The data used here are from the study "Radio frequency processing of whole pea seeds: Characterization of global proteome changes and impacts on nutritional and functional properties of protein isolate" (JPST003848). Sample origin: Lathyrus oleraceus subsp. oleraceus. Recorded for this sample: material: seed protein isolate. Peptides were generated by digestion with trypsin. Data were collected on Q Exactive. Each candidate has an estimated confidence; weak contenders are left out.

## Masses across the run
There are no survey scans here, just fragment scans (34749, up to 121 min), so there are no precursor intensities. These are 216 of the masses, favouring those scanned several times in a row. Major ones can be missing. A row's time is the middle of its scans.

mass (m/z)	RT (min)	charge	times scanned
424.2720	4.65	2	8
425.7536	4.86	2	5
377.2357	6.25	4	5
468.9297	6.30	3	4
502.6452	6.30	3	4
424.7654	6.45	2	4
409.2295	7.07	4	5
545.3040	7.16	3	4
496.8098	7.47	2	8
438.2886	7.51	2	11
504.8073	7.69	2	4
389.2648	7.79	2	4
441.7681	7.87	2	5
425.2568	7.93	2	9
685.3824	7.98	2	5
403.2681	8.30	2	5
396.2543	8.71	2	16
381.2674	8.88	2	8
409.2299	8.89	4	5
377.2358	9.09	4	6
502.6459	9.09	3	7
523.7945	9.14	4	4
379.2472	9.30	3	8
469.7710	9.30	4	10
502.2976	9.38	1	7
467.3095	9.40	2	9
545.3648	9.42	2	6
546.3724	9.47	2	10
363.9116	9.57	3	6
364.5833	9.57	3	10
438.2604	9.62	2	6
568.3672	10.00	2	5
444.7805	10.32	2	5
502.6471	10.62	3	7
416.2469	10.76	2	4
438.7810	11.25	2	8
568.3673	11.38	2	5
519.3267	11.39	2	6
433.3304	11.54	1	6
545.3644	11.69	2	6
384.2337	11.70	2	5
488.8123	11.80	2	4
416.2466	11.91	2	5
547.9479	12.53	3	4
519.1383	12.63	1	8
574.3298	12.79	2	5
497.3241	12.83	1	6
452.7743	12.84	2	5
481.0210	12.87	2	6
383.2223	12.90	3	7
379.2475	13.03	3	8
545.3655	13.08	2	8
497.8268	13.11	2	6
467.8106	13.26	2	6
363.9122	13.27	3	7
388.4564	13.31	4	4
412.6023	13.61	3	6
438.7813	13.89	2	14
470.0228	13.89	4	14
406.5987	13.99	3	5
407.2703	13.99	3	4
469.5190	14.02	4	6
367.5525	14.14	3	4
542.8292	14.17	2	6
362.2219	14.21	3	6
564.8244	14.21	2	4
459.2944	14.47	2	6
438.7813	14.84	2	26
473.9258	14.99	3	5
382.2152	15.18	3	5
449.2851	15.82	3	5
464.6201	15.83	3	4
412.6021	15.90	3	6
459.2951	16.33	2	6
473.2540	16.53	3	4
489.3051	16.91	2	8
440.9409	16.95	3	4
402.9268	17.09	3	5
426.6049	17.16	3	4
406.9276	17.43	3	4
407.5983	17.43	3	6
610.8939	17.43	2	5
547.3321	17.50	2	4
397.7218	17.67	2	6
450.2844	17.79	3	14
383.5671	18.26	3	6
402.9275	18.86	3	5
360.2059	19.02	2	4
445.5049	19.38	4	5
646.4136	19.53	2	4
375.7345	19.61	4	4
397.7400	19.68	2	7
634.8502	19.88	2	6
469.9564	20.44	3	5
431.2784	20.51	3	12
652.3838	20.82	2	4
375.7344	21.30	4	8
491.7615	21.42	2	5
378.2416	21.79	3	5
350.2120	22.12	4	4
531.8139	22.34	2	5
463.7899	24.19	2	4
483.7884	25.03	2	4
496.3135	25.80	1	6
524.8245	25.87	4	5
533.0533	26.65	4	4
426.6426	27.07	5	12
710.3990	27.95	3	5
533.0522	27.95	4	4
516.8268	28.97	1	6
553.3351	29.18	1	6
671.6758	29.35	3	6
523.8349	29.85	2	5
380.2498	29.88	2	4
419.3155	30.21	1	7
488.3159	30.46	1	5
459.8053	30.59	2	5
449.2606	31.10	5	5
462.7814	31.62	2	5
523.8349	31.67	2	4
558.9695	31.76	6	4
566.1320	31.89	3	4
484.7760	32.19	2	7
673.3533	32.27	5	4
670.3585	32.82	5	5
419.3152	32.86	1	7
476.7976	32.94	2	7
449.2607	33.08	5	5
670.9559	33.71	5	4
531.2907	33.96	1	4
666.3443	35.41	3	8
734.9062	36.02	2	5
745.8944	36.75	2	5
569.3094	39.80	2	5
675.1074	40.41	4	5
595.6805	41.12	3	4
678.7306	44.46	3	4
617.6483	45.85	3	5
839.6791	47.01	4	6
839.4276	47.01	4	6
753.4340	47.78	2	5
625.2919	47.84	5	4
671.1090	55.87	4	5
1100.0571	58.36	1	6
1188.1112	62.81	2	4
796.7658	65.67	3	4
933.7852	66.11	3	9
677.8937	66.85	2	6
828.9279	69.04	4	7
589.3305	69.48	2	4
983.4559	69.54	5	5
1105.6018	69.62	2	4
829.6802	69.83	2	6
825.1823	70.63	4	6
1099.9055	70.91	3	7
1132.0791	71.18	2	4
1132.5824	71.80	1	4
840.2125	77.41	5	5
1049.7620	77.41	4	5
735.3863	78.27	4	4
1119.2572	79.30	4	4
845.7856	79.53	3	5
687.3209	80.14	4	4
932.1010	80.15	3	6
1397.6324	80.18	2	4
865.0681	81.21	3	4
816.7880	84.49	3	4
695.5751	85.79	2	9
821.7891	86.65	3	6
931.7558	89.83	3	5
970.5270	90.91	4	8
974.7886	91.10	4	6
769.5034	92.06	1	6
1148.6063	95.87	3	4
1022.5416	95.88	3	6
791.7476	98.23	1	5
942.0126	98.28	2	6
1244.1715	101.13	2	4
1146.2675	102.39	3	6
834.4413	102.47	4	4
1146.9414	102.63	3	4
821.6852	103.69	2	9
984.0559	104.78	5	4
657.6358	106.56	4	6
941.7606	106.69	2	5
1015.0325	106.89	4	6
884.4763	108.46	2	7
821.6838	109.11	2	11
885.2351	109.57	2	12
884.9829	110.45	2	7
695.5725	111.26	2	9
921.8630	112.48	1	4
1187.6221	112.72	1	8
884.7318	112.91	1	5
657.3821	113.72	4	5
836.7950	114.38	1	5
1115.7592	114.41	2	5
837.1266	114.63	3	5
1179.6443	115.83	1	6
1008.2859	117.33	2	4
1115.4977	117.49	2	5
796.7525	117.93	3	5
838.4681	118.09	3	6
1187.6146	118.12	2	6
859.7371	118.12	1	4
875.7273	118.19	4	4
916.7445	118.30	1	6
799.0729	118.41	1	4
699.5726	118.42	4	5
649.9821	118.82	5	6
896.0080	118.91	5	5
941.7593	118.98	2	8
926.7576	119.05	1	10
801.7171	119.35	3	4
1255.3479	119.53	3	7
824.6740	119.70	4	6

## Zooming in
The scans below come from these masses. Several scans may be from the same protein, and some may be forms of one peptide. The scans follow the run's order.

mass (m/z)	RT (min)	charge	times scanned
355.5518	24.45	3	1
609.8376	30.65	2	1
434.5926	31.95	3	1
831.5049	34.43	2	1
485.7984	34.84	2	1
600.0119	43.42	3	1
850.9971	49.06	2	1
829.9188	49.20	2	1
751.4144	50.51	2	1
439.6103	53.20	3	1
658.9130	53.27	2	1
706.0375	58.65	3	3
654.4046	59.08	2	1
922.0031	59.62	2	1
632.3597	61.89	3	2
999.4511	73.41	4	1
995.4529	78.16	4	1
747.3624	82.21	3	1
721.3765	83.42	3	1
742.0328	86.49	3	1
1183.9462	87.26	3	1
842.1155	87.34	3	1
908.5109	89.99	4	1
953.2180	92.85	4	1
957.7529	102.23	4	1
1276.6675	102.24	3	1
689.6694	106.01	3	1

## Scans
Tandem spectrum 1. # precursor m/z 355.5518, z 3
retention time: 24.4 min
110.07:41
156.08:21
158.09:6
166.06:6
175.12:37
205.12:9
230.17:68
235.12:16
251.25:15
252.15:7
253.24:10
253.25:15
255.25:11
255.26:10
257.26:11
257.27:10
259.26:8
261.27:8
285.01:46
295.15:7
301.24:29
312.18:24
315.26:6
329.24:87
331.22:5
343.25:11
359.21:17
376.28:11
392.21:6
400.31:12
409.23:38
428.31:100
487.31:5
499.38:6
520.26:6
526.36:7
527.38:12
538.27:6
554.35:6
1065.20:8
Top hit: [+229.1629]-VVVEPHR
P(correct): 0.99
Protein: Mediator of RNA polymerase II transcription subunit 36a (KIW84_066277, A0A9D4WHB5)
Fragment matches:
| m/z | ion |
|---|---|
| 175.12 | y1 |
| 312.18 | y2 |
| 409.23 | y3 |
| 205.12 | y3^2+ |
| 538.27 | y4 |
| 329.24 | b1 |
| 428.31 | b2 |
| 527.38 | b3 |
| 158.09 | y1-NH3 |
| 295.15 | y2-NH3 |
| 392.21 | y3-NH3 |
| 520.26 | y4-H2O |
| 301.24 | a1 |
| 400.31 | a2 |
| 499.38 | a3 |
| 235.12 | internal PH |
| 110.07 | immonium H |
| 230.17 | whole tag |

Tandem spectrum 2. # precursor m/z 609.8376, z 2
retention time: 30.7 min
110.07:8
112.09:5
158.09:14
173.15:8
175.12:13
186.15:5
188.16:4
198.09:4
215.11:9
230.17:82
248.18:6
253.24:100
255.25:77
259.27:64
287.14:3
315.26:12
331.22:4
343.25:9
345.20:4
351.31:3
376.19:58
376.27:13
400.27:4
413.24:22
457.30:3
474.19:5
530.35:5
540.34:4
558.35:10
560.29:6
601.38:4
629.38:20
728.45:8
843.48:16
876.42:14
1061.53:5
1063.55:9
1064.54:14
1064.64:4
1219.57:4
Top hit: [+229.1629]-LGGTAVDGSGR
P(correct): 0.99
Protein: Peptidase S9 prolyl oligopeptidase catalytic domain-containing protein (KIW84_054972, A0A9D4WX24)
Fragment matches:
| m/z | ion |
|---|---|
| 175.12 | y1 |
| 376.19 | y4 |
| 876.42 | y10 |
| 343.25 | b1 |
| 400.27 | b2 |
| 457.30 | b3 |
| 558.35 | b4 |
| 629.38 | b5 |
| 728.45 | b6 |
| 843.48 | b7 |
| 158.09 | y1-NH3 |
| 215.11 | y2-NH3 |
| 474.19 | y5-NH3 |
| 287.14 | y6-NH3^2+ |
| 540.34 | b4-H2O |
| 315.26 | a1 |
| 530.35 | a4 |
| 601.38 | a5 |
| 112.09 | immonium R-NH3 |
| 230.17 | whole tag |

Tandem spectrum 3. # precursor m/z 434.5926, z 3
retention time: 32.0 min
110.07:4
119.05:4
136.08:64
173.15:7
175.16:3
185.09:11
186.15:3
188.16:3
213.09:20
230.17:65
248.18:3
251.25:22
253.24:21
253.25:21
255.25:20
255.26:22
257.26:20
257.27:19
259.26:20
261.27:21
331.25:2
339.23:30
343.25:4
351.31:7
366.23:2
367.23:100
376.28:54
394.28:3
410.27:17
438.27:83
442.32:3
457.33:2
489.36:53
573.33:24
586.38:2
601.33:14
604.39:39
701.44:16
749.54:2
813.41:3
Top hit: [+229.1629]-HAYPDIK[+229.1629]
P(correct): 0.99
Protein: Aspartate-semialdehyde dehydrogenase-like protein (KIW84_032772, A0A9D4XWN3)
Fragment matches:
| m/z | ion |
|---|---|
| 376.28 | y1 |
| 489.36 | y2 |
| 604.39 | y3 |
| 701.44 | y4 |
| 367.23 | b1 |
| 438.27 | b2 |
| 601.33 | b3 |
| 813.41 | b5 |
| 586.38 | y3-H2O |
| 339.23 | a1 |
| 410.27 | a2 |
| 573.33 | a3 |
| 185.09 | internal PD-CO |
| 213.09 | internal PD |
| 110.07 | immonium H |
| 136.08 | immonium Y |
| 230.17 | whole tag |

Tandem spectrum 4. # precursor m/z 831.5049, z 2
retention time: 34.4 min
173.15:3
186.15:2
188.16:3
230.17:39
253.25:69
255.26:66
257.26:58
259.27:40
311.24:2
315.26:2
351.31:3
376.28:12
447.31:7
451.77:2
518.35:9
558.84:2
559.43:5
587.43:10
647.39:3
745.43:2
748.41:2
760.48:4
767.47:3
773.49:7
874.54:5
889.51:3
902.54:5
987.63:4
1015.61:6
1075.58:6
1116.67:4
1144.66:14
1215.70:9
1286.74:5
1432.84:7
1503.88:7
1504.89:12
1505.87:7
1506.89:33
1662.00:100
Top hit: [+229.1629]-K[+229.1629]GEELEAAK[+229.1629]
P(correct): 0.99
Protein: Glutathione S-transferase (KIW84_010133, A0A9D4YMK6)
Fragment matches:
| m/z | ion |
|---|---|
| 376.28 | y1 |
| 447.31 | y2 |
| 518.35 | y3 |
| 647.39 | y4 |
| 760.48 | y5 |
| 889.51 | y6 |
| 1075.58 | y8 |
| 587.43 | b1 |
| 773.49 | b3 |
| 902.54 | b4 |
| 451.77 | b4^2+ |
| 1015.61 | b5 |
| 1144.66 | b6 |
| 1215.70 | b7 |
| 1286.74 | b8 |
| 559.43 | a1 |
| 874.54 | a4 |
| 987.63 | a5 |
| 1116.67 | a6 |
| 1662.00 | precursor |
| 230.17 | whole tag |

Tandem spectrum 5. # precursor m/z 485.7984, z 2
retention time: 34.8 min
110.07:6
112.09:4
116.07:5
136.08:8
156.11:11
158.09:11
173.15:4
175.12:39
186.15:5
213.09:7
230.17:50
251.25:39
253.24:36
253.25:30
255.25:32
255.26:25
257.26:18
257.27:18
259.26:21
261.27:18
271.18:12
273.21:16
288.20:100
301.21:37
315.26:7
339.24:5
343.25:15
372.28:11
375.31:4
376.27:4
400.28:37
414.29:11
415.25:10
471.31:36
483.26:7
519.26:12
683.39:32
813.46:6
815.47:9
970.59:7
Top hit: [+229.1629]-AVAPDLR
P(correct): 0.99
Protein: AB hydrolase-1 domain-containing protein (KIW84_030580, A0A9D4XPR0)
Fragment matches:
| m/z | ion |
|---|---|
| 175.12 | y1 |
| 288.20 | y2 |
| 301.21 | b1 |
| 400.28 | b2 |
| 471.31 | b3 |
| 683.39 | b5 |
| 158.09 | y1-NH3 |
| 271.18 | y2-NH3 |
| 483.26 | y4-NH3 |
| 273.21 | a1 |
| 372.28 | a2 |
| 970.59 | precursor |
| 213.09 | internal PD |
| 112.09 | immonium R-NH3 |
| 230.17 | whole tag |

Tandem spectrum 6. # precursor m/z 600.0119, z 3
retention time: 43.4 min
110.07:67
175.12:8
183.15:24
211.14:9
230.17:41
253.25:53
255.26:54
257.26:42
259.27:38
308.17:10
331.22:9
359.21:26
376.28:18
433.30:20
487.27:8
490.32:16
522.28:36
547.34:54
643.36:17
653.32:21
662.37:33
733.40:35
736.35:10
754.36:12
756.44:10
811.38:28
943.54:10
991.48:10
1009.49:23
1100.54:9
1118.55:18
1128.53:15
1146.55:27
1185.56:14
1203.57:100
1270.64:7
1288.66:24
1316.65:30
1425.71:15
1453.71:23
Top hit: [+229.1629]-IGNEIIETEHGK[+229.1629]
P(correct): 0.90
Protein: N-carbamoylputrescine amidase (KIW84_014776, A0A9D5BNQ5)
Fragment matches:
| m/z | ion |
|---|---|
| 376.28 | y1 |
| 433.30 | y2 |
| 643.36 | b4 |
| 756.44 | b5 |
| 110.07 | immonium H |
| 230.17 | whole tag |
Probable co-eluting peptide: [+229.1629]-EYMTGPTHGIHPLANGGGK[+229.1629]/4 at m/z 599.57, with y3 490.32, b2 522.28, y4 547.34, b3 653.32, b4 754.36, b5 811.38, b7 1009.49, b8 1146.55, b9 1203.57, b10 1316.65, b11 1453.71

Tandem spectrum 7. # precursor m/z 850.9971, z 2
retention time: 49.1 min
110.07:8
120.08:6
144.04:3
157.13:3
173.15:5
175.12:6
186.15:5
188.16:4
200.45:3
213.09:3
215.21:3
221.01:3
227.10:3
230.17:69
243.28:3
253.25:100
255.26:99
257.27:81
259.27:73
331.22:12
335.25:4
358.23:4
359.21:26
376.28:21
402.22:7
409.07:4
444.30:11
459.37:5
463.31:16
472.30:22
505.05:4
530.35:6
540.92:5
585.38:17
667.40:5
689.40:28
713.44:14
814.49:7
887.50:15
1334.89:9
Top hit: [+229.1629]-EILQTPTPESK[+229.1629]
P(correct): 0.99
Protein: TOM1-like protein 2 (KIW84_032041, A0A9D5B1P8)
Fragment matches:
| m/z | ion |
|---|---|
| 376.28 | y1 |
| 463.31 | y2 |
| 689.40 | y4 |
| 887.50 | y6 |
| 359.21 | b1 |
| 472.30 | b2 |
| 585.38 | b3 |
| 713.44 | b4 |
| 814.49 | b5 |
| 331.22 | a1 |
| 444.30 | a2 |
| 230.17 | whole tag |

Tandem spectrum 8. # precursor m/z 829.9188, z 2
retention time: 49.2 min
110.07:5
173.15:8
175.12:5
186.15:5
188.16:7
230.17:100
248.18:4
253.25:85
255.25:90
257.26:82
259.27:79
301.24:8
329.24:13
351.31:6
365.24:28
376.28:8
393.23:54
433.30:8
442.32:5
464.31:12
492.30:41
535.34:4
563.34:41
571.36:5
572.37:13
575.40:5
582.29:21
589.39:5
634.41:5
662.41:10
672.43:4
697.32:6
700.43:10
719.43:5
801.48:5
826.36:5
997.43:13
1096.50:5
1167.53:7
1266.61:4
Top hit: [+229.1629]-YVAVGNEDC[+45.9877]GK[+229.1629]
P(correct): 0.90
Protein: Aspartate-semialdehyde dehydrogenase-like protein (KIW84_032772, A0A9D4XWN3)
Fragment matches:
| m/z | ion |
|---|---|
| 376.28 | y1 |
| 433.30 | y2 |
| 582.29 | y3 |
| 697.32 | y4 |
| 826.36 | y5 |
| 997.43 | y7 |
| 1096.50 | y8 |
| 1167.53 | y9 |
| 1266.61 | y10 |
| 393.23 | b1 |
| 492.30 | b2 |
| 563.34 | b3 |
| 662.41 | b4 |
| 719.43 | b5 |
| 365.24 | a1 |
| 464.31 | a2 |
| 535.34 | a3 |
| 634.41 | a4 |
| 230.17 | whole tag |

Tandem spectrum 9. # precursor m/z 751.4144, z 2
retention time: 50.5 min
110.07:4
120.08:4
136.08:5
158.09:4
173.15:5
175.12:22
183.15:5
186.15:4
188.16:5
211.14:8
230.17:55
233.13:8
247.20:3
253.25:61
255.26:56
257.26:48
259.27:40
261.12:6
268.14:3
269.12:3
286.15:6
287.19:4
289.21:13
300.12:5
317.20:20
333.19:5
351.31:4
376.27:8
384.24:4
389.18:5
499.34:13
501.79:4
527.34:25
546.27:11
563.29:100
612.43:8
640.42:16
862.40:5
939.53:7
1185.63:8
Top hit: [+229.1629]-SPLLPSDPYQR
P(correct): 0.99
Protein: Glutathione S-transferase (KIW84_010133, A0A9D4YMK6)
Fragment matches:
| m/z | ion |
|---|---|
| 175.12 | y1 |
| 563.29 | y4 |
| 862.40 | y7 |
| 1185.63 | y10 |
| 317.20 | b1 |
| 527.34 | b3 |
| 640.42 | b4 |
| 939.53 | b7 |
| 158.09 | y1-NH3 |
| 286.15 | y2-NH3 |
| 546.27 | y4-NH3 |
| 289.21 | a1 |
| 499.34 | a3 |
| 612.43 | a4 |
| 183.15 | internal PL-CO |
| 211.14 | internal PL |
| 233.13 | internal PY-CO |
| 261.12 | internal PY |
| 300.12 | internal PSD |
| 389.18 | internal PYQ |
| 136.08 | immonium Y |
| 230.17 | whole tag |

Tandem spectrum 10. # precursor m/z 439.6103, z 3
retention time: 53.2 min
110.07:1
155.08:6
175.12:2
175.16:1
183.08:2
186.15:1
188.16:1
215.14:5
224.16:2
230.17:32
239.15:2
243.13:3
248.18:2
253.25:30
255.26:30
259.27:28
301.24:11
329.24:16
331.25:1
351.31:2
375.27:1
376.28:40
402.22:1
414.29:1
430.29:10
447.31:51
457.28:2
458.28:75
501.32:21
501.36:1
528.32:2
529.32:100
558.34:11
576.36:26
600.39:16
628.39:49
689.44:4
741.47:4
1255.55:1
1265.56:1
Top hit: [+229.1629]-VEAVLEAK[+229.1629]
P(correct): 0.99
Protein: Aspartate-semialdehyde dehydrogenase-like protein (KIW84_032772, A0A9D4XWN3)
Fragment matches:
| m/z | ion |
|---|---|
| 376.28 | y1 |
| 447.31 | y2 |
| 224.16 | y2^2+ |
| 576.36 | y3 |
| 689.44 | y4 |
| 329.24 | b1 |
| 458.28 | b2 |
| 529.32 | b3 |
| 628.39 | b4 |
| 741.47 | b5 |
| 558.34 | y3-H2O |
| 301.24 | a1 |
| 430.29 | a2 |
| 501.32 | a3 |
| 600.39 | a4 |
| 215.14 | internal LE-CO |
| 243.13 | internal LE |
| 230.17 | whole tag |

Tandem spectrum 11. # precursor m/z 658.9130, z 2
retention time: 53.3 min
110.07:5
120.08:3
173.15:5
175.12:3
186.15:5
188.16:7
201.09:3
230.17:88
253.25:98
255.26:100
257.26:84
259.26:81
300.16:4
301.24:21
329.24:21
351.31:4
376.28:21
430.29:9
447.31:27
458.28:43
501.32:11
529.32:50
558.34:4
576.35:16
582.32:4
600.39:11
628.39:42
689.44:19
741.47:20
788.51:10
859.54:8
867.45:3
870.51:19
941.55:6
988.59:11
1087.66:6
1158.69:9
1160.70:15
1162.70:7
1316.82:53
Same neutral mass as scan 10, at another charge and at about the same time. Shared peaks include that scan's b2, b3, b4, b5, y1, y2, y3 and y4.
Top hit: [+229.1629]-VEAVLEAK[+229.1629]
P(correct): 0.99
Protein: Aspartate-semialdehyde dehydrogenase-like protein (KIW84_032772, A0A9D4XWN3)
Fragment matches:
| m/z | ion |
|---|---|
| 376.28 | y1 |
| 447.31 | y2 |
| 576.35 | y3 |
| 689.44 | y4 |
| 788.51 | y5 |
| 859.54 | y6 |
| 988.59 | y7 |
| 329.24 | b1 |
| 458.28 | b2 |
| 529.32 | b3 |
| 628.39 | b4 |
| 741.47 | b5 |
| 870.51 | b6 |
| 941.55 | b7 |
| 558.34 | y3-H2O |
| 301.24 | a1 |
| 430.29 | a2 |
| 501.32 | a3 |
| 600.39 | a4 |
| 1316.82 | precursor |
| 300.16 | internal EAV |
| 230.17 | whole tag |

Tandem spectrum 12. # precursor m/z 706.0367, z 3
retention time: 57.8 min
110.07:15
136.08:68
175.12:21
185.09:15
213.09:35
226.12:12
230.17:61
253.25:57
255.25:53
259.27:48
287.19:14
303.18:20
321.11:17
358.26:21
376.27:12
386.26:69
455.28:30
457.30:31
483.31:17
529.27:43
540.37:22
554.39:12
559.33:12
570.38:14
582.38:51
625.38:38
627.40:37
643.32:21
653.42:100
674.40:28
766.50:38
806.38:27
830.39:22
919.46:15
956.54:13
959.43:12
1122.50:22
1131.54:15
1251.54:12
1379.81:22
Top hit: [+229.1629]-GVPVALVEYEGEQHGFR
P(correct): 0.99
Protein: Peptidase S9 prolyl oligopeptidase catalytic domain-containing protein (KIW84_054972, A0A9D4WX24)
Fragment matches:
| m/z | ion |
|---|---|
| 175.12 | y1 |
| 830.39 | y7 |
| 959.43 | y8 |
| 1122.50 | y9 |
| 1251.54 | y10 |
| 287.19 | b1 |
| 386.26 | b2 |
| 483.31 | b3 |
| 582.38 | b4 |
| 653.42 | b5 |
| 766.50 | b6 |
| 358.26 | a2 |
| 554.39 | a4 |
| 110.07 | immonium H |
| 136.08 | immonium Y |
| 230.17 | whole tag |

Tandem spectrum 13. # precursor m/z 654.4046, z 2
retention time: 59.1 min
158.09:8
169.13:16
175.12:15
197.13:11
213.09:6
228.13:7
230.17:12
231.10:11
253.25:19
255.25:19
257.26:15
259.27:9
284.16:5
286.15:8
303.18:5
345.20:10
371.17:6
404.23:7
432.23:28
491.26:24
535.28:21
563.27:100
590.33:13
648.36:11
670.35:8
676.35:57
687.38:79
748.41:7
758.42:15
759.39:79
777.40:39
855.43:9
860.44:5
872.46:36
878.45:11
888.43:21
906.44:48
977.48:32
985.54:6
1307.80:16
Top hit: [+229.1629]-EFIEALK[+229.1629]
P(correct): 0.60
Not ruled out: anything else (0.40)
Protein: Glutathione S-transferase (KIW84_010133, A0A9D4YMK6), if the peptide is right
Fragment matches:
| m/z | ion |
|---|---|
| 748.41 | b4 |
| 1307.80 | precursor |
| 230.17 | whole tag |
Probable co-eluting peptide: [+229.1629]-DSMITEALNAPVSTQR/3 at m/z 654.68, with y1 175.12, y2 303.18, b2 432.23, y4 491.26, b3 563.27, y5 590.33, b4 676.35, y6 687.38, y7 758.42, b5 777.40, y8 872.46, b6 906.44, b7 977.48, y9 985.54

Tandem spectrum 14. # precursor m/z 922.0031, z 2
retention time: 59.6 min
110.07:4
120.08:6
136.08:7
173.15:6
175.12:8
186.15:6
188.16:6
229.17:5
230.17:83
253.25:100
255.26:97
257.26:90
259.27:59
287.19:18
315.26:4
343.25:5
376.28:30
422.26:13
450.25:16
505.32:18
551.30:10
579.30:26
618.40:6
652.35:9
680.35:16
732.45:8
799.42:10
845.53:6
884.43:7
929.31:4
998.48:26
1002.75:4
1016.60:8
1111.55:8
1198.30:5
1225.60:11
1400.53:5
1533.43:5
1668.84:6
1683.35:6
Top hit: [+229.1629]-GYETFGNLNIEK[+229.1629]
P(correct): 0.80
Not ruled out: [+229.1629]-GYETFGNINIEK[+229.1629] (0.15)
These differ only by I and L, which have the same mass.
Protein: Glutathione S-transferase (KIW84_010133, A0A9D4YMK6)
Fragment matches for the first candidate:
| m/z | ion |
|---|---|
| 376.28 | y1 |
| 505.32 | y2 |
| 618.40 | y3 |
| 732.45 | y4 |
| 845.53 | y5 |
| 1016.60 | y7 |
| 287.19 | b1 |
| 450.25 | b2 |
| 579.30 | b3 |
| 680.35 | b4 |
| 884.43 | b6 |
| 998.48 | b7 |
| 1111.55 | b8 |
| 1225.60 | b9 |
| 422.26 | a2 |
| 551.30 | a3 |
| 652.35 | a4 |
| 120.08 | immonium F |
| 136.08 | immonium Y |
| 230.17 | whole tag |

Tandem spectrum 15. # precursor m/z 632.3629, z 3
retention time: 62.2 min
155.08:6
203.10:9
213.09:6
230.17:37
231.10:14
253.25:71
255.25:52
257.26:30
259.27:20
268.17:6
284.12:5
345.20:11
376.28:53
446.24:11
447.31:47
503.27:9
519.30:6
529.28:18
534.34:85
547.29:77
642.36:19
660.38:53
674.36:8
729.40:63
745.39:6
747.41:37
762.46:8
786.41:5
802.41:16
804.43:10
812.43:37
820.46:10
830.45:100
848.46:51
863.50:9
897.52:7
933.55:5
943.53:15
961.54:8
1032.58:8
Top hit: [+229.1629]-DTTISTLATEVSAK[+229.1629]
P(correct): 0.99
Protein: 26S proteasome non-ATPase regulatory subunit 7 A (KIW84_021159, A0A9D4YBK0)
Fragment matches:
| m/z | ion |
|---|---|
| 376.28 | y1 |
| 447.31 | y2 |
| 534.34 | y3 |
| 762.46 | y5 |
| 863.50 | y6 |
| 345.20 | b1 |
| 446.24 | b2 |
| 547.29 | b3 |
| 660.38 | b4 |
| 747.41 | b5 |
| 848.46 | b6 |
| 961.54 | b7 |
| 1032.58 | b8 |
| 529.28 | b3-H2O |
| 642.36 | b4-H2O |
| 729.40 | b5-H2O |
| 830.45 | b6-H2O |
| 943.53 | b7-H2O |
| 519.30 | a3 |
| 820.46 | a6 |
| 933.55 | a7 |
| 203.10 | internal TT |
| 213.09 | internal TE-H2O |
| 231.10 | internal TE |
| 230.17 | whole tag |

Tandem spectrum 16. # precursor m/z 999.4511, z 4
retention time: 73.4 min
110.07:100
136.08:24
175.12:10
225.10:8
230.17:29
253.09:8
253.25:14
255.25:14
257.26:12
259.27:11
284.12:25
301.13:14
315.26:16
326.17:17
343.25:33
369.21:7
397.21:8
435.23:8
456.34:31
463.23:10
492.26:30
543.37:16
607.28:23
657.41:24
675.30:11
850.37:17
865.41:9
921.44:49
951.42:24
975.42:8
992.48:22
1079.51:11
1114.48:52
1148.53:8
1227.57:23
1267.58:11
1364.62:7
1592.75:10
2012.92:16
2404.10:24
Top hit: [+229.1629]-IISNC[+45.9877]DASSTPLDHPADLYDYHIYTGADDM[+15.9949]FSR
P(correct): 0.90
Protein: Aspartate-semialdehyde dehydrogenase-like protein (KIW84_032772, A0A9D4XWN3)
Fragment matches:
| m/z | ion |
|---|---|
| 175.12 | y1 |
| 343.25 | b1 |
| 456.34 | b2 |
| 543.37 | b3 |
| 657.41 | b4 |
| 921.44 | b6 |
| 992.48 | b7 |
| 1079.51 | b8 |
| 1267.58 | b10 |
| 1592.75 | b13 |
| 865.41 | b14^2+ |
| 2012.92 | b17 |
| 2404.10 | b20 |
| 492.26 | y4-CH4SO |
| 607.28 | y5-CH4SO |
| 850.37 | y8-CH4SO |
| 951.42 | y9-CH4SO |
| 1114.48 | y10-CH4SO |
| 1227.57 | y11-CH4SO |
| 1364.62 | y12-CH4SO |
| 1148.53 | b9-H2O |
| 315.26 | a1 |
| 225.10 | internal DH-CO |
| 253.09 | internal DH |
| 284.12 | internal PAD |
| 301.13 | internal YH |
| 326.17 | internal PLD |
| 397.21 | internal PADL |
| 463.23 | internal PLDH |
| 675.30 | internal PADLYD |
| 110.07 | immonium H |
| 136.08 | immonium Y |
| 230.17 | whole tag |

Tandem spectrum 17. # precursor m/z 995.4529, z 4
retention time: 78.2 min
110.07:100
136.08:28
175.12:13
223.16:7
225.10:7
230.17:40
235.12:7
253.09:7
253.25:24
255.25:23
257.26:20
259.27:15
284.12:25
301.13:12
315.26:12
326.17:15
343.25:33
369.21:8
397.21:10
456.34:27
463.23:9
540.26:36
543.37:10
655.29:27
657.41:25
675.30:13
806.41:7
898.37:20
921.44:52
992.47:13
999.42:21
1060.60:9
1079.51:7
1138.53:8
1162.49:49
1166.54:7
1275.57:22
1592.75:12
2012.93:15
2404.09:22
Compared with scan 16, the neutral mass is about 15.99 Da lighter. Recurring here: scan 16's b4, b6, b7, b8, b13, b17, b20 and y1.
Top hit: [+229.1629]-IISNC[+45.9877]DASSTPLDHPADLYDYHIYTGADDMFSR
P(correct): 0.90
Protein: Aspartate-semialdehyde dehydrogenase-like protein (KIW84_032772, A0A9D4XWN3)
Fragment matches:
| m/z | ion |
|---|---|
| 175.12 | y1 |
| 540.26 | y4 |
| 655.29 | y5 |
| 898.37 | y8 |
| 999.42 | y9 |
| 1162.49 | y10 |
| 1275.57 | y11 |
| 343.25 | b1 |
| 456.34 | b2 |
| 543.37 | b3 |
| 657.41 | b4 |
| 806.41 | b5 |
| 921.44 | b6 |
| 992.47 | b7 |
| 1079.51 | b8 |
| 1166.54 | b9 |
| 1592.75 | b13 |
| 2012.93 | b17 |
| 2404.09 | b20 |
| 315.26 | a1 |
| 225.10 | internal DH-CO |
| 253.09 | internal DH |
| 284.12 | internal PAD |
| 301.13 | internal YH |
| 326.17 | internal PLD |
| 397.21 | internal PADL |
| 463.23 | internal PLDH |
| 675.30 | internal PADLYD |
| 110.07 | immonium H |
| 136.08 | immonium Y |
| 230.17 | whole tag |

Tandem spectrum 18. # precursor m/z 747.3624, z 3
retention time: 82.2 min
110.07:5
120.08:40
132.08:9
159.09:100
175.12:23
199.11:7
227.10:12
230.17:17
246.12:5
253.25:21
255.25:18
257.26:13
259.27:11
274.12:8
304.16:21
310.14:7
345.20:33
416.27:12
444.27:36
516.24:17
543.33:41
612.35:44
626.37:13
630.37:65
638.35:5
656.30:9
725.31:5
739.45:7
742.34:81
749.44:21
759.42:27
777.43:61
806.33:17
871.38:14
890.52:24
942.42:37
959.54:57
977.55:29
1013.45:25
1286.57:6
Top hit: [+229.1629]-DVVSFLSWAAEPEM[+15.9949]EER
P(correct): 0.99
Protein: Cytochrome c domain-containing protein (KIW84_012177, A0A9D5GW83)
Fragment matches:
| m/z | ion |
|---|---|
| 175.12 | y1 |
| 304.16 | y2 |
| 806.33 | y6 |
| 345.20 | b1 |
| 444.27 | b2 |
| 543.33 | b3 |
| 630.37 | b4 |
| 777.43 | b5 |
| 890.52 | b6 |
| 977.55 | b7 |
| 516.24 | y4-CH4SO |
| 742.34 | y6-CH4SO |
| 871.38 | y7-CH4SO |
| 942.42 | y8-CH4SO |
| 1013.45 | y9-CH4SO |
| 1286.57 | y11-CH4SO |
| 612.35 | b4-H2O |
| 759.42 | b5-H2O |
| 959.54 | b7-H2O |
| 416.27 | a2 |
| 749.44 | a5 |
| 199.11 | internal EP-CO |
| 227.10 | internal EP |
| 246.12 | internal SW-CO |
| 274.12 | internal SW |
| 120.08 | immonium F |
| 159.09 | immonium W |
| 230.17 | whole tag |

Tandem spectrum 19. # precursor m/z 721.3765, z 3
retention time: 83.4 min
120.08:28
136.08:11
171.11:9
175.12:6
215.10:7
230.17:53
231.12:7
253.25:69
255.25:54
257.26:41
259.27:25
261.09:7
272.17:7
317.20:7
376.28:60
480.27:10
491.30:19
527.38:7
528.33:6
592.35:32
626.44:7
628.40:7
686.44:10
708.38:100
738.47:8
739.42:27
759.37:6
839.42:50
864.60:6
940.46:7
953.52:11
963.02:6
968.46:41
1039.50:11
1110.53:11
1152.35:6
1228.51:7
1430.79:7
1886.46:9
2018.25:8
Top hit: [+229.1629]-SYLDMEAAVDVFTDK[+229.1629]
P(correct): 0.99
Protein: Auxin transport protein BIG (KIW84_036161, A0A9D4Y3L3)
Fragment matches:
| m/z | ion |
|---|---|
| 376.28 | y1 |
| 491.30 | y2 |
| 592.35 | y3 |
| 739.42 | y4 |
| 953.52 | y6 |
| 317.20 | b1 |
| 480.27 | b2 |
| 708.38 | b4 |
| 839.42 | b5 |
| 968.46 | b6 |
| 1039.50 | b7 |
| 1110.53 | b8 |
| 940.46 | a6 |
| 171.11 | internal AV |
| 215.10 | internal VD |
| 261.09 | internal ME |
| 120.08 | immonium F |
| 136.08 | immonium Y |
| 230.17 | whole tag |

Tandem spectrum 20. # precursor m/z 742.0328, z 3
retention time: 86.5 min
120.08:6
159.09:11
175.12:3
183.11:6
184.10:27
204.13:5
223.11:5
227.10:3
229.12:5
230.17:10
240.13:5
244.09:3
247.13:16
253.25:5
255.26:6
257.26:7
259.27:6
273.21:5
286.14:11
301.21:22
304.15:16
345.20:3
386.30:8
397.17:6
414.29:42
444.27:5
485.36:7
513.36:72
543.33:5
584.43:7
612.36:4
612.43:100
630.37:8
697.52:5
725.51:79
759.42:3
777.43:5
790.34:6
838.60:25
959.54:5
Against scan 18, this peptide measures about 15.99 Da lighter. The peaks in common include that scan's b1, b2, b3, b4, b5 and y1. Shifted by that mass: scan 18's y6 to 790.34.
Top hit: [+229.1629]-DVVSFLSWAAEPEMEER
P(correct): 0.90
Protein: Cytochrome c domain-containing protein (KIW84_012177, A0A9D5GW83)
Fragment matches:
| m/z | ion |
|---|---|
| 175.12 | y1 |
| 790.34 | y6 |
| 345.20 | b1 |
| 444.27 | b2 |
| 543.33 | b3 |
| 630.37 | b4 |
| 777.43 | b5 |
| 612.36 | b4-H2O |
| 759.42 | b5-H2O |
| 959.54 | b7-H2O |
| 120.08 | immonium F |
| 159.09 | immonium W |
| 230.17 | whole tag |

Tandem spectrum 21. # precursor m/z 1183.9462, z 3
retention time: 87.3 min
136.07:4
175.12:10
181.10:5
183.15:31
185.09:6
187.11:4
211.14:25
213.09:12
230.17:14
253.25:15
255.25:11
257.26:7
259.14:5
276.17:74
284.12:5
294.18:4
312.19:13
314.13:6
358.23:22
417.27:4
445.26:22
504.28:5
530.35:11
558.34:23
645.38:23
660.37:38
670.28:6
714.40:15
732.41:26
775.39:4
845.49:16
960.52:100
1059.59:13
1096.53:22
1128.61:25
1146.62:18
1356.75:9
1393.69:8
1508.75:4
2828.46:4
Top hit: [+229.1629]-QSISSLDVSPIPLTPDYGGPTVSYADGVLDTR
P(correct): 0.99
Protein: Peptidase S9 prolyl oligopeptidase catalytic domain-containing protein (KIW84_054972, A0A9D4WX24)
Fragment matches:
| m/z | ion |
|---|---|
| 175.12 | y1 |
| 276.17 | y2 |
| 504.28 | y4 |
| 660.37 | y6 |
| 775.39 | y7 |
| 1096.53 | y10 |
| 1393.69 | y13 |
| 358.23 | b1 |
| 445.26 | b2 |
| 558.34 | b3 |
| 645.38 | b4 |
| 732.41 | b5 |
| 845.49 | b6 |
| 960.52 | b7 |
| 1059.59 | b8 |
| 1146.62 | b9 |
| 1356.75 | b11 |
| 259.14 | y2-NH3 |
| 714.40 | b5-H2O |
| 1128.61 | b9-H2O |
| 417.27 | a2 |
| 530.35 | a3 |
| 183.15 | internal PI-CO |
| 185.09 | internal SP |
| 187.11 | internal VS |
| 211.14 | internal PI |
| 213.09 | internal PD |
| 294.18 | internal PLT-H2O |
| 312.19 | internal PLT |
| 314.13 | internal TPD |
| 136.07 | immonium Y |
| 230.17 | whole tag |

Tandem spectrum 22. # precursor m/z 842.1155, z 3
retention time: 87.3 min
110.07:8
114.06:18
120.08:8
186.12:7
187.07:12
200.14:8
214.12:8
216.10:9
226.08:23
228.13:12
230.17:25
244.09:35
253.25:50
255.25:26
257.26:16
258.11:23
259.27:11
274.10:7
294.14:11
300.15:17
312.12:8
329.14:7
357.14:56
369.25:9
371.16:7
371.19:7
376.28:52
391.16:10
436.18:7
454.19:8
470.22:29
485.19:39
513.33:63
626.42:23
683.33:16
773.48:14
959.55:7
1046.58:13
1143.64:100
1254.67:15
Top hit: [+42.0106]-AENLNVLADALSQPSGEFLHK[+229.1629]
P(correct): 0.99
Protein: Auxin transport protein BIG (KIW84_036161, A0A9D4Y3L3)
Fragment matches:
| m/z | ion |
|---|---|
| 376.28 | y1 |
| 513.33 | y2 |
| 626.42 | y3 |
| 773.48 | y4 |
| 959.55 | y6 |
| 1046.58 | y7 |
| 1143.64 | y8 |
| 114.06 | b1 |
| 357.14 | b3 |
| 470.22 | b4 |
| 683.33 | b6 |
| 1254.67 | y9-NH3 |
| 329.14 | a3 |
| 186.12 | internal NV-CO |
| 187.07 | internal AD |
| 200.14 | internal NL-CO |
| 214.12 | internal NV |
| 216.10 | internal SQ |
| 226.08 | internal EN-H2O |
| 228.13 | internal NL |
| 244.09 | internal EN |
| 258.11 | internal ADA |
| 274.10 | internal SGE |
| 300.15 | internal LAD |
| 371.16 | internal PSGE |
| 371.19 | internal LADA |
| 110.07 | immonium H |
| 120.08 | immonium F |
| 230.17 | whole tag |

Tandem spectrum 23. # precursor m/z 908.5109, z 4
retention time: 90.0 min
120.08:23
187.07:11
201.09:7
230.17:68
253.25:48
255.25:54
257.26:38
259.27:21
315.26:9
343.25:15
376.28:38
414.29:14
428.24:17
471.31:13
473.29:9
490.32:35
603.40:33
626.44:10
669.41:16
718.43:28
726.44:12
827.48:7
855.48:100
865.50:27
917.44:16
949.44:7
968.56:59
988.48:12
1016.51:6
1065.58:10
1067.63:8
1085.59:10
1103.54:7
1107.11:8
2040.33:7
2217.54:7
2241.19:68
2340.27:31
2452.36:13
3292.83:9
Top hit: [+229.1629]-IAGPTGEIVSVADDK[+229.1629]EEAVLIAEFDLNK[+229.1629]
P(correct): 0.99
Protein: N-carbamoylputrescine amidase (KIW84_014776, A0A9D5BNQ5)
Fragment matches:
| m/z | ion |
|---|---|
| 376.28 | y1 |
| 490.32 | y2 |
| 603.40 | y3 |
| 718.43 | y4 |
| 865.50 | y5 |
| 1065.58 | y7 |
| 343.25 | b1 |
| 414.29 | b2 |
| 471.31 | b3 |
| 669.41 | b5 |
| 726.44 | b6 |
| 855.48 | b7 |
| 968.56 | b8 |
| 1067.63 | b9 |
| 1085.59 | b17^2+ |
| 2241.19 | b18 |
| 2340.27 | b19 |
| 473.29 | y2-NH3 |
| 315.26 | a1 |
| 827.48 | a7 |
| 187.07 | internal GE |
| 201.09 | internal EA |
| 120.08 | immonium F |
| 230.17 | whole tag |

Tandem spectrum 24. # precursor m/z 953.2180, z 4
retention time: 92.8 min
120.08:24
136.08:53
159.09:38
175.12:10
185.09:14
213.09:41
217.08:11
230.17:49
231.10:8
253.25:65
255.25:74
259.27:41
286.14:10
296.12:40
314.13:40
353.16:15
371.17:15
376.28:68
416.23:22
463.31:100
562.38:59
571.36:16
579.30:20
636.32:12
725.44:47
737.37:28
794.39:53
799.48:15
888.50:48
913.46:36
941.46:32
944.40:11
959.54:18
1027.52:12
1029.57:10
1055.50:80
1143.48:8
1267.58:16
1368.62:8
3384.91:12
Top hit: [+229.1629]-GEYGTGFNPDTPDTLPSWLTEDDLAYYVSK[+229.1629]
P(correct): 0.99
Protein: AB hydrolase-1 domain-containing protein (KIW84_030580, A0A9D4XPR0)
Fragment matches:
| m/z | ion |
|---|---|
| 376.28 | y1 |
| 463.31 | y2 |
| 562.38 | y3 |
| 725.44 | y4 |
| 888.50 | y5 |
| 959.54 | y6 |
| 416.23 | b2 |
| 579.30 | b3 |
| 636.32 | b4 |
| 737.37 | b5 |
| 794.39 | b6 |
| 941.46 | b7 |
| 1055.50 | b8 |
| 1267.58 | b10 |
| 1368.62 | b11 |
| 913.46 | a7 |
| 185.09 | internal PS |
| 213.09 | internal PD |
| 217.08 | internal DT |
| 231.10 | internal TE |
| 296.12 | internal PDT-H2O |
| 314.13 | internal PDT |
| 353.16 | internal PSW-H2O |
| 371.17 | internal PSW |
| 120.08 | immonium F |
| 136.08 | immonium Y |
| 159.09 | immonium W |
| 230.17 | whole tag |

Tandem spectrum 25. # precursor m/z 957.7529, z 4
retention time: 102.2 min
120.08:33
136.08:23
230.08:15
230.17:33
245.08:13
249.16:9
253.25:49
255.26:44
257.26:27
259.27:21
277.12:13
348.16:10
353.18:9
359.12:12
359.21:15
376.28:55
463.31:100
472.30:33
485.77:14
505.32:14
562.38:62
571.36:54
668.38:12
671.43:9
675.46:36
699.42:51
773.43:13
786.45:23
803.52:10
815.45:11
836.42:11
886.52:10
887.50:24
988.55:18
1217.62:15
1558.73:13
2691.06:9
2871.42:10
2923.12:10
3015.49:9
Top hit: [+229.1629]-EIVQSTTNDEETLFEALYLNDELQQLVSK[+229.1629]
P(correct): 0.90
Protein: TOM1-like protein 2 (KIW84_032041, A0A9D5B1P8)
Fragment matches:
| m/z | ion |
|---|---|
| 376.28 | y1 |
| 463.31 | y2 |
| 562.38 | y3 |
| 675.46 | y4 |
| 803.52 | y5 |
| 359.21 | b1 |
| 472.30 | b2 |
| 571.36 | b3 |
| 699.42 | b4 |
| 786.45 | b5 |
| 887.50 | b6 |
| 988.55 | b7 |
| 1217.62 | b9 |
| 1558.73 | b12-H2O |
| 671.43 | a4 |
| 230.08 | internal ND |
| 245.08 | internal DE |
| 277.12 | internal FE |
| 348.16 | internal FEA |
| 359.12 | internal NDE |
| 120.08 | immonium F |
| 136.08 | immonium Y |
| 230.17 | whole tag |

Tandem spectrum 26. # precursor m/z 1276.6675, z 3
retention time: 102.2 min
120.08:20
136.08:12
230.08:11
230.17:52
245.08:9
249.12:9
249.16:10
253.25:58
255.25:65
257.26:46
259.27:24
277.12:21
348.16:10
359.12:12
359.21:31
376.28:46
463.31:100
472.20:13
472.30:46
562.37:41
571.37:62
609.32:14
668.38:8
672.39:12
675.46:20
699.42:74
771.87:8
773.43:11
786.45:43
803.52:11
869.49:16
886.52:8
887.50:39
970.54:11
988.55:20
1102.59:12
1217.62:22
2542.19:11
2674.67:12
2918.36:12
The same neutral mass as scan 25, in a different charge state and at about the same time. The peaks in common include that scan's b6, b7, b9, y1, y2, y3, y4 and y5.
Top hit: [+229.1629]-EIVQSTTNDEETLFEALYLNDELQQLVSK[+229.1629]
P(correct): 0.99
Protein: TOM1-like protein 2 (KIW84_032041, A0A9D5B1P8)
Fragment matches:
| m/z | ion |
|---|---|
| 376.28 | y1 |
| 463.31 | y2 |
| 562.37 | y3 |
| 675.46 | y4 |
| 803.52 | y5 |
| 359.21 | b1 |
| 472.30 | b2 |
| 571.37 | b3 |
| 699.42 | b4 |
| 786.45 | b5 |
| 887.50 | b6 |
| 988.55 | b7 |
| 1102.59 | b8 |
| 1217.62 | b9 |
| 869.49 | b6-H2O |
| 970.54 | b7-H2O |
| 230.08 | internal ND |
| 245.08 | internal DE |
| 249.12 | internal FE-CO |
| 277.12 | internal FE |
| 348.16 | internal FEA |
| 359.12 | internal NDE |
| 472.20 | internal LNDE |
| 120.08 | immonium F |
| 136.08 | immonium Y |
| 230.17 | whole tag |

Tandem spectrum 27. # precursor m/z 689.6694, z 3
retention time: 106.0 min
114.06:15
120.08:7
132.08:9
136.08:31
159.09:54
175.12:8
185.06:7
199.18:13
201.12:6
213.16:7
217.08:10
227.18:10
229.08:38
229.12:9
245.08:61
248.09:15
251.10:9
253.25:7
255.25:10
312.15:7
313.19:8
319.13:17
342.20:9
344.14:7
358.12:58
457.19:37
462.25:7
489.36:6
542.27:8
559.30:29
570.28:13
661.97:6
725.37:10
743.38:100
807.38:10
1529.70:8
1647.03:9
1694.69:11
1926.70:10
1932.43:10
Top hit: [+42.0106]-ADEVILLDYWPSPFGM[+15.9949]R
P(correct): 0.99
Protein: Glutathione S-transferase (KIW84_010133, A0A9D4YMK6)
Fragment matches:
| m/z | ion |
|---|---|
| 175.12 | y1 |
| 312.15 | y5^2+ |
| 807.38 | y7 |
| 114.06 | b1 |
| 229.08 | b2 |
| 358.12 | b3 |
| 457.19 | b4 |
| 570.28 | b5 |
| 462.25 | y4-CH4SO |
| 559.30 | y5-CH4SO |
| 743.38 | y7-CH4SO |
| 342.20 | internal EVI |
| 344.14 | internal DEV |
| 120.08 | immonium F |
| 136.08 | immonium Y |
| 159.09 | immonium W |

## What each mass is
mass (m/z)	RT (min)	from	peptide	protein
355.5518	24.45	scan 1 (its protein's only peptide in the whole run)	[+229.1629]-VVVEPHR	Mediator of RNA polymerase II transcription subunit 36a (A0A9D4WHB5) (rests on one peptide)
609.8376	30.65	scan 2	[+229.1629]-LGGTAVDGSGR	Peptidase S9 prolyl oligopeptidase catalytic domain-containing protein (A0A9D4WX24)
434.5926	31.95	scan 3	[+229.1629]-HAYPDIK[+229.1629]	Aspartate-semialdehyde dehydrogenase-like protein (A0A9D4XWN3)
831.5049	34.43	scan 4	[+229.1629]-K[+229.1629]GEELEAAK[+229.1629]	Glutathione S-transferase (A0A9D4YMK6)
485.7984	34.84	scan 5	[+229.1629]-AVAPDLR	AB hydrolase-1 domain-containing protein (A0A9D4XPR0)
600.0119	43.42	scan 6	[+229.1629]-IGNEIIETEHGK[+229.1629]	N-carbamoylputrescine amidase (A0A9D5BNQ5)
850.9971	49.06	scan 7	[+229.1629]-EILQTPTPESK[+229.1629]	TOM1-like protein 2 (A0A9D5B1P8)
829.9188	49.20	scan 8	[+229.1629]-YVAVGNEDC[+45.9877]GK[+229.1629]	Aspartate-semialdehyde dehydrogenase-like protein (A0A9D4XWN3)
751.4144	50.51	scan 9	[+229.1629]-SPLLPSDPYQR	Glutathione S-transferase (A0A9D4YMK6)
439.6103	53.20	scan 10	[+229.1629]-VEAVLEAK[+229.1629]	Aspartate-semialdehyde dehydrogenase-like protein (A0A9D4XWN3)
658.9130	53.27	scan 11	[+229.1629]-VEAVLEAK[+229.1629]	Aspartate-semialdehyde dehydrogenase-like protein (A0A9D4XWN3)
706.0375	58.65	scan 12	[+229.1629]-GVPVALVEYEGEQHGFR	Peptidase S9 prolyl oligopeptidase catalytic domain-containing protein (A0A9D4WX24)
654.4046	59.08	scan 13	[+229.1629]-EFIEALK[+229.1629] (uncertain)	Glutathione S-transferase (A0A9D4YMK6), if the peptide is right
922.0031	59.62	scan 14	[+229.1629]-GYETFGNLNIEK[+229.1629] (I or L uncertain)	Glutathione S-transferase (A0A9D4YMK6)
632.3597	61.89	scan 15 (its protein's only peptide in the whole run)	[+229.1629]-DTTISTLATEVSAK[+229.1629]	26S proteasome non-ATPase regulatory subunit 7 A (A0A9D4YBK0) (rests on one peptide)
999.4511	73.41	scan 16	[+229.1629]-IISNC[+45.9877]DASSTPLDHPADLYDYHIYTGADDM[+15.9949]FSR	Aspartate-semialdehyde dehydrogenase-like protein (A0A9D4XWN3)
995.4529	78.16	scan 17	[+229.1629]-IISNC[+45.9877]DASSTPLDHPADLYDYHIYTGADDMFSR	Aspartate-semialdehyde dehydrogenase-like protein (A0A9D4XWN3)
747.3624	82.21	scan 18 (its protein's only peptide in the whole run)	[+229.1629]-DVVSFLSWAAEPEM[+15.9949]EER	Cytochrome c domain-containing protein (A0A9D5GW83) (rests on one peptide)
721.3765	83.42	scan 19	[+229.1629]-SYLDMEAAVDVFTDK[+229.1629]	Auxin transport protein BIG (A0A9D4Y3L3)
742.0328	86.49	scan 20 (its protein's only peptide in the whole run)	[+229.1629]-DVVSFLSWAAEPEMEER	Cytochrome c domain-containing protein (A0A9D5GW83) (rests on one peptide)
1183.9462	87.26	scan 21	[+229.1629]-QSISSLDVSPIPLTPDYGGPTVSYADGVLDTR	Peptidase S9 prolyl oligopeptidase catalytic domain-containing protein (A0A9D4WX24)
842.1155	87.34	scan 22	[+42.0106]-AENLNVLADALSQPSGEFLHK[+229.1629]	Auxin transport protein BIG (A0A9D4Y3L3)
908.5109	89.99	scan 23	[+229.1629]-IAGPTGEIVSVADDK[+229.1629]EEAVLIAEFDLNK[+229.1629]	N-carbamoylputrescine amidase (A0A9D5BNQ5)
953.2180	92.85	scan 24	[+229.1629]-GEYGTGFNPDTPDTLPSWLTEDDLAYYVSK[+229.1629]	AB hydrolase-1 domain-containing protein (A0A9D4XPR0)
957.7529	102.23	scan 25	[+229.1629]-EIVQSTTNDEETLFEALYLNDELQQLVSK[+229.1629]	TOM1-like protein 2 (A0A9D5B1P8)
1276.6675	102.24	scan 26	[+229.1629]-EIVQSTTNDEETLFEALYLNDELQQLVSK[+229.1629]	TOM1-like protein 2 (A0A9D5B1P8)
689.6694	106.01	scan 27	[+42.0106]-ADEVILLDYWPSPFGM[+15.9949]R	Glutathione S-transferase (A0A9D4YMK6)

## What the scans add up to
- Scans 2, 12 and 21: 3 peptides of Peptidase S9 prolyl oligopeptidase catalytic domain-containing protein (KIW84_054972, A0A9D4WX24). These scans cover residues 100-110, 179-210 and 689-705 of its 743 residues.
- Scans 3, 8, 10, 11, 16 and 17: 4 peptides of Aspartate-semialdehyde dehydrogenase-like protein (KIW84_032772, A0A9D4XWN3). These scans cover residues 195-202, 373-383 and 399-438 of its 531 residues.
- Scans 4, 9, 14 and 27: 4 peptides of Glutathione S-transferase (KIW84_010133, A0A9D4YMK6). These scans cover residues 2-18, 82-92, 117-125 and 166-177 of its 219 residues. Scan 13 may belong here too.
- Scans 5 and 24: 2 peptides of AB hydrolase-1 domain-containing protein (KIW84_030580, A0A9D4XPR0). These scans cover residues 98-104 and 207-236 of its 335 residues.
- Scans 6 and 23: 2 peptides of N-carbamoylputrescine amidase (KIW84_014776, A0A9D5BNQ5). These scans cover residues 219-230 and 241-268 of its 299 residues.
- Scans 7, 25 and 26: 2 peptides of TOM1-like protein 2 (KIW84_032041, A0A9D5B1P8). These scans cover residues 30-40 and 278-306 of its 401 residues.
- Scans 19 and 22: 2 peptides of Auxin transport protein BIG (KIW84_036161, A0A9D4Y3L3). These scans cover residues 2-22 and 3163-3177 of its 5099 residues.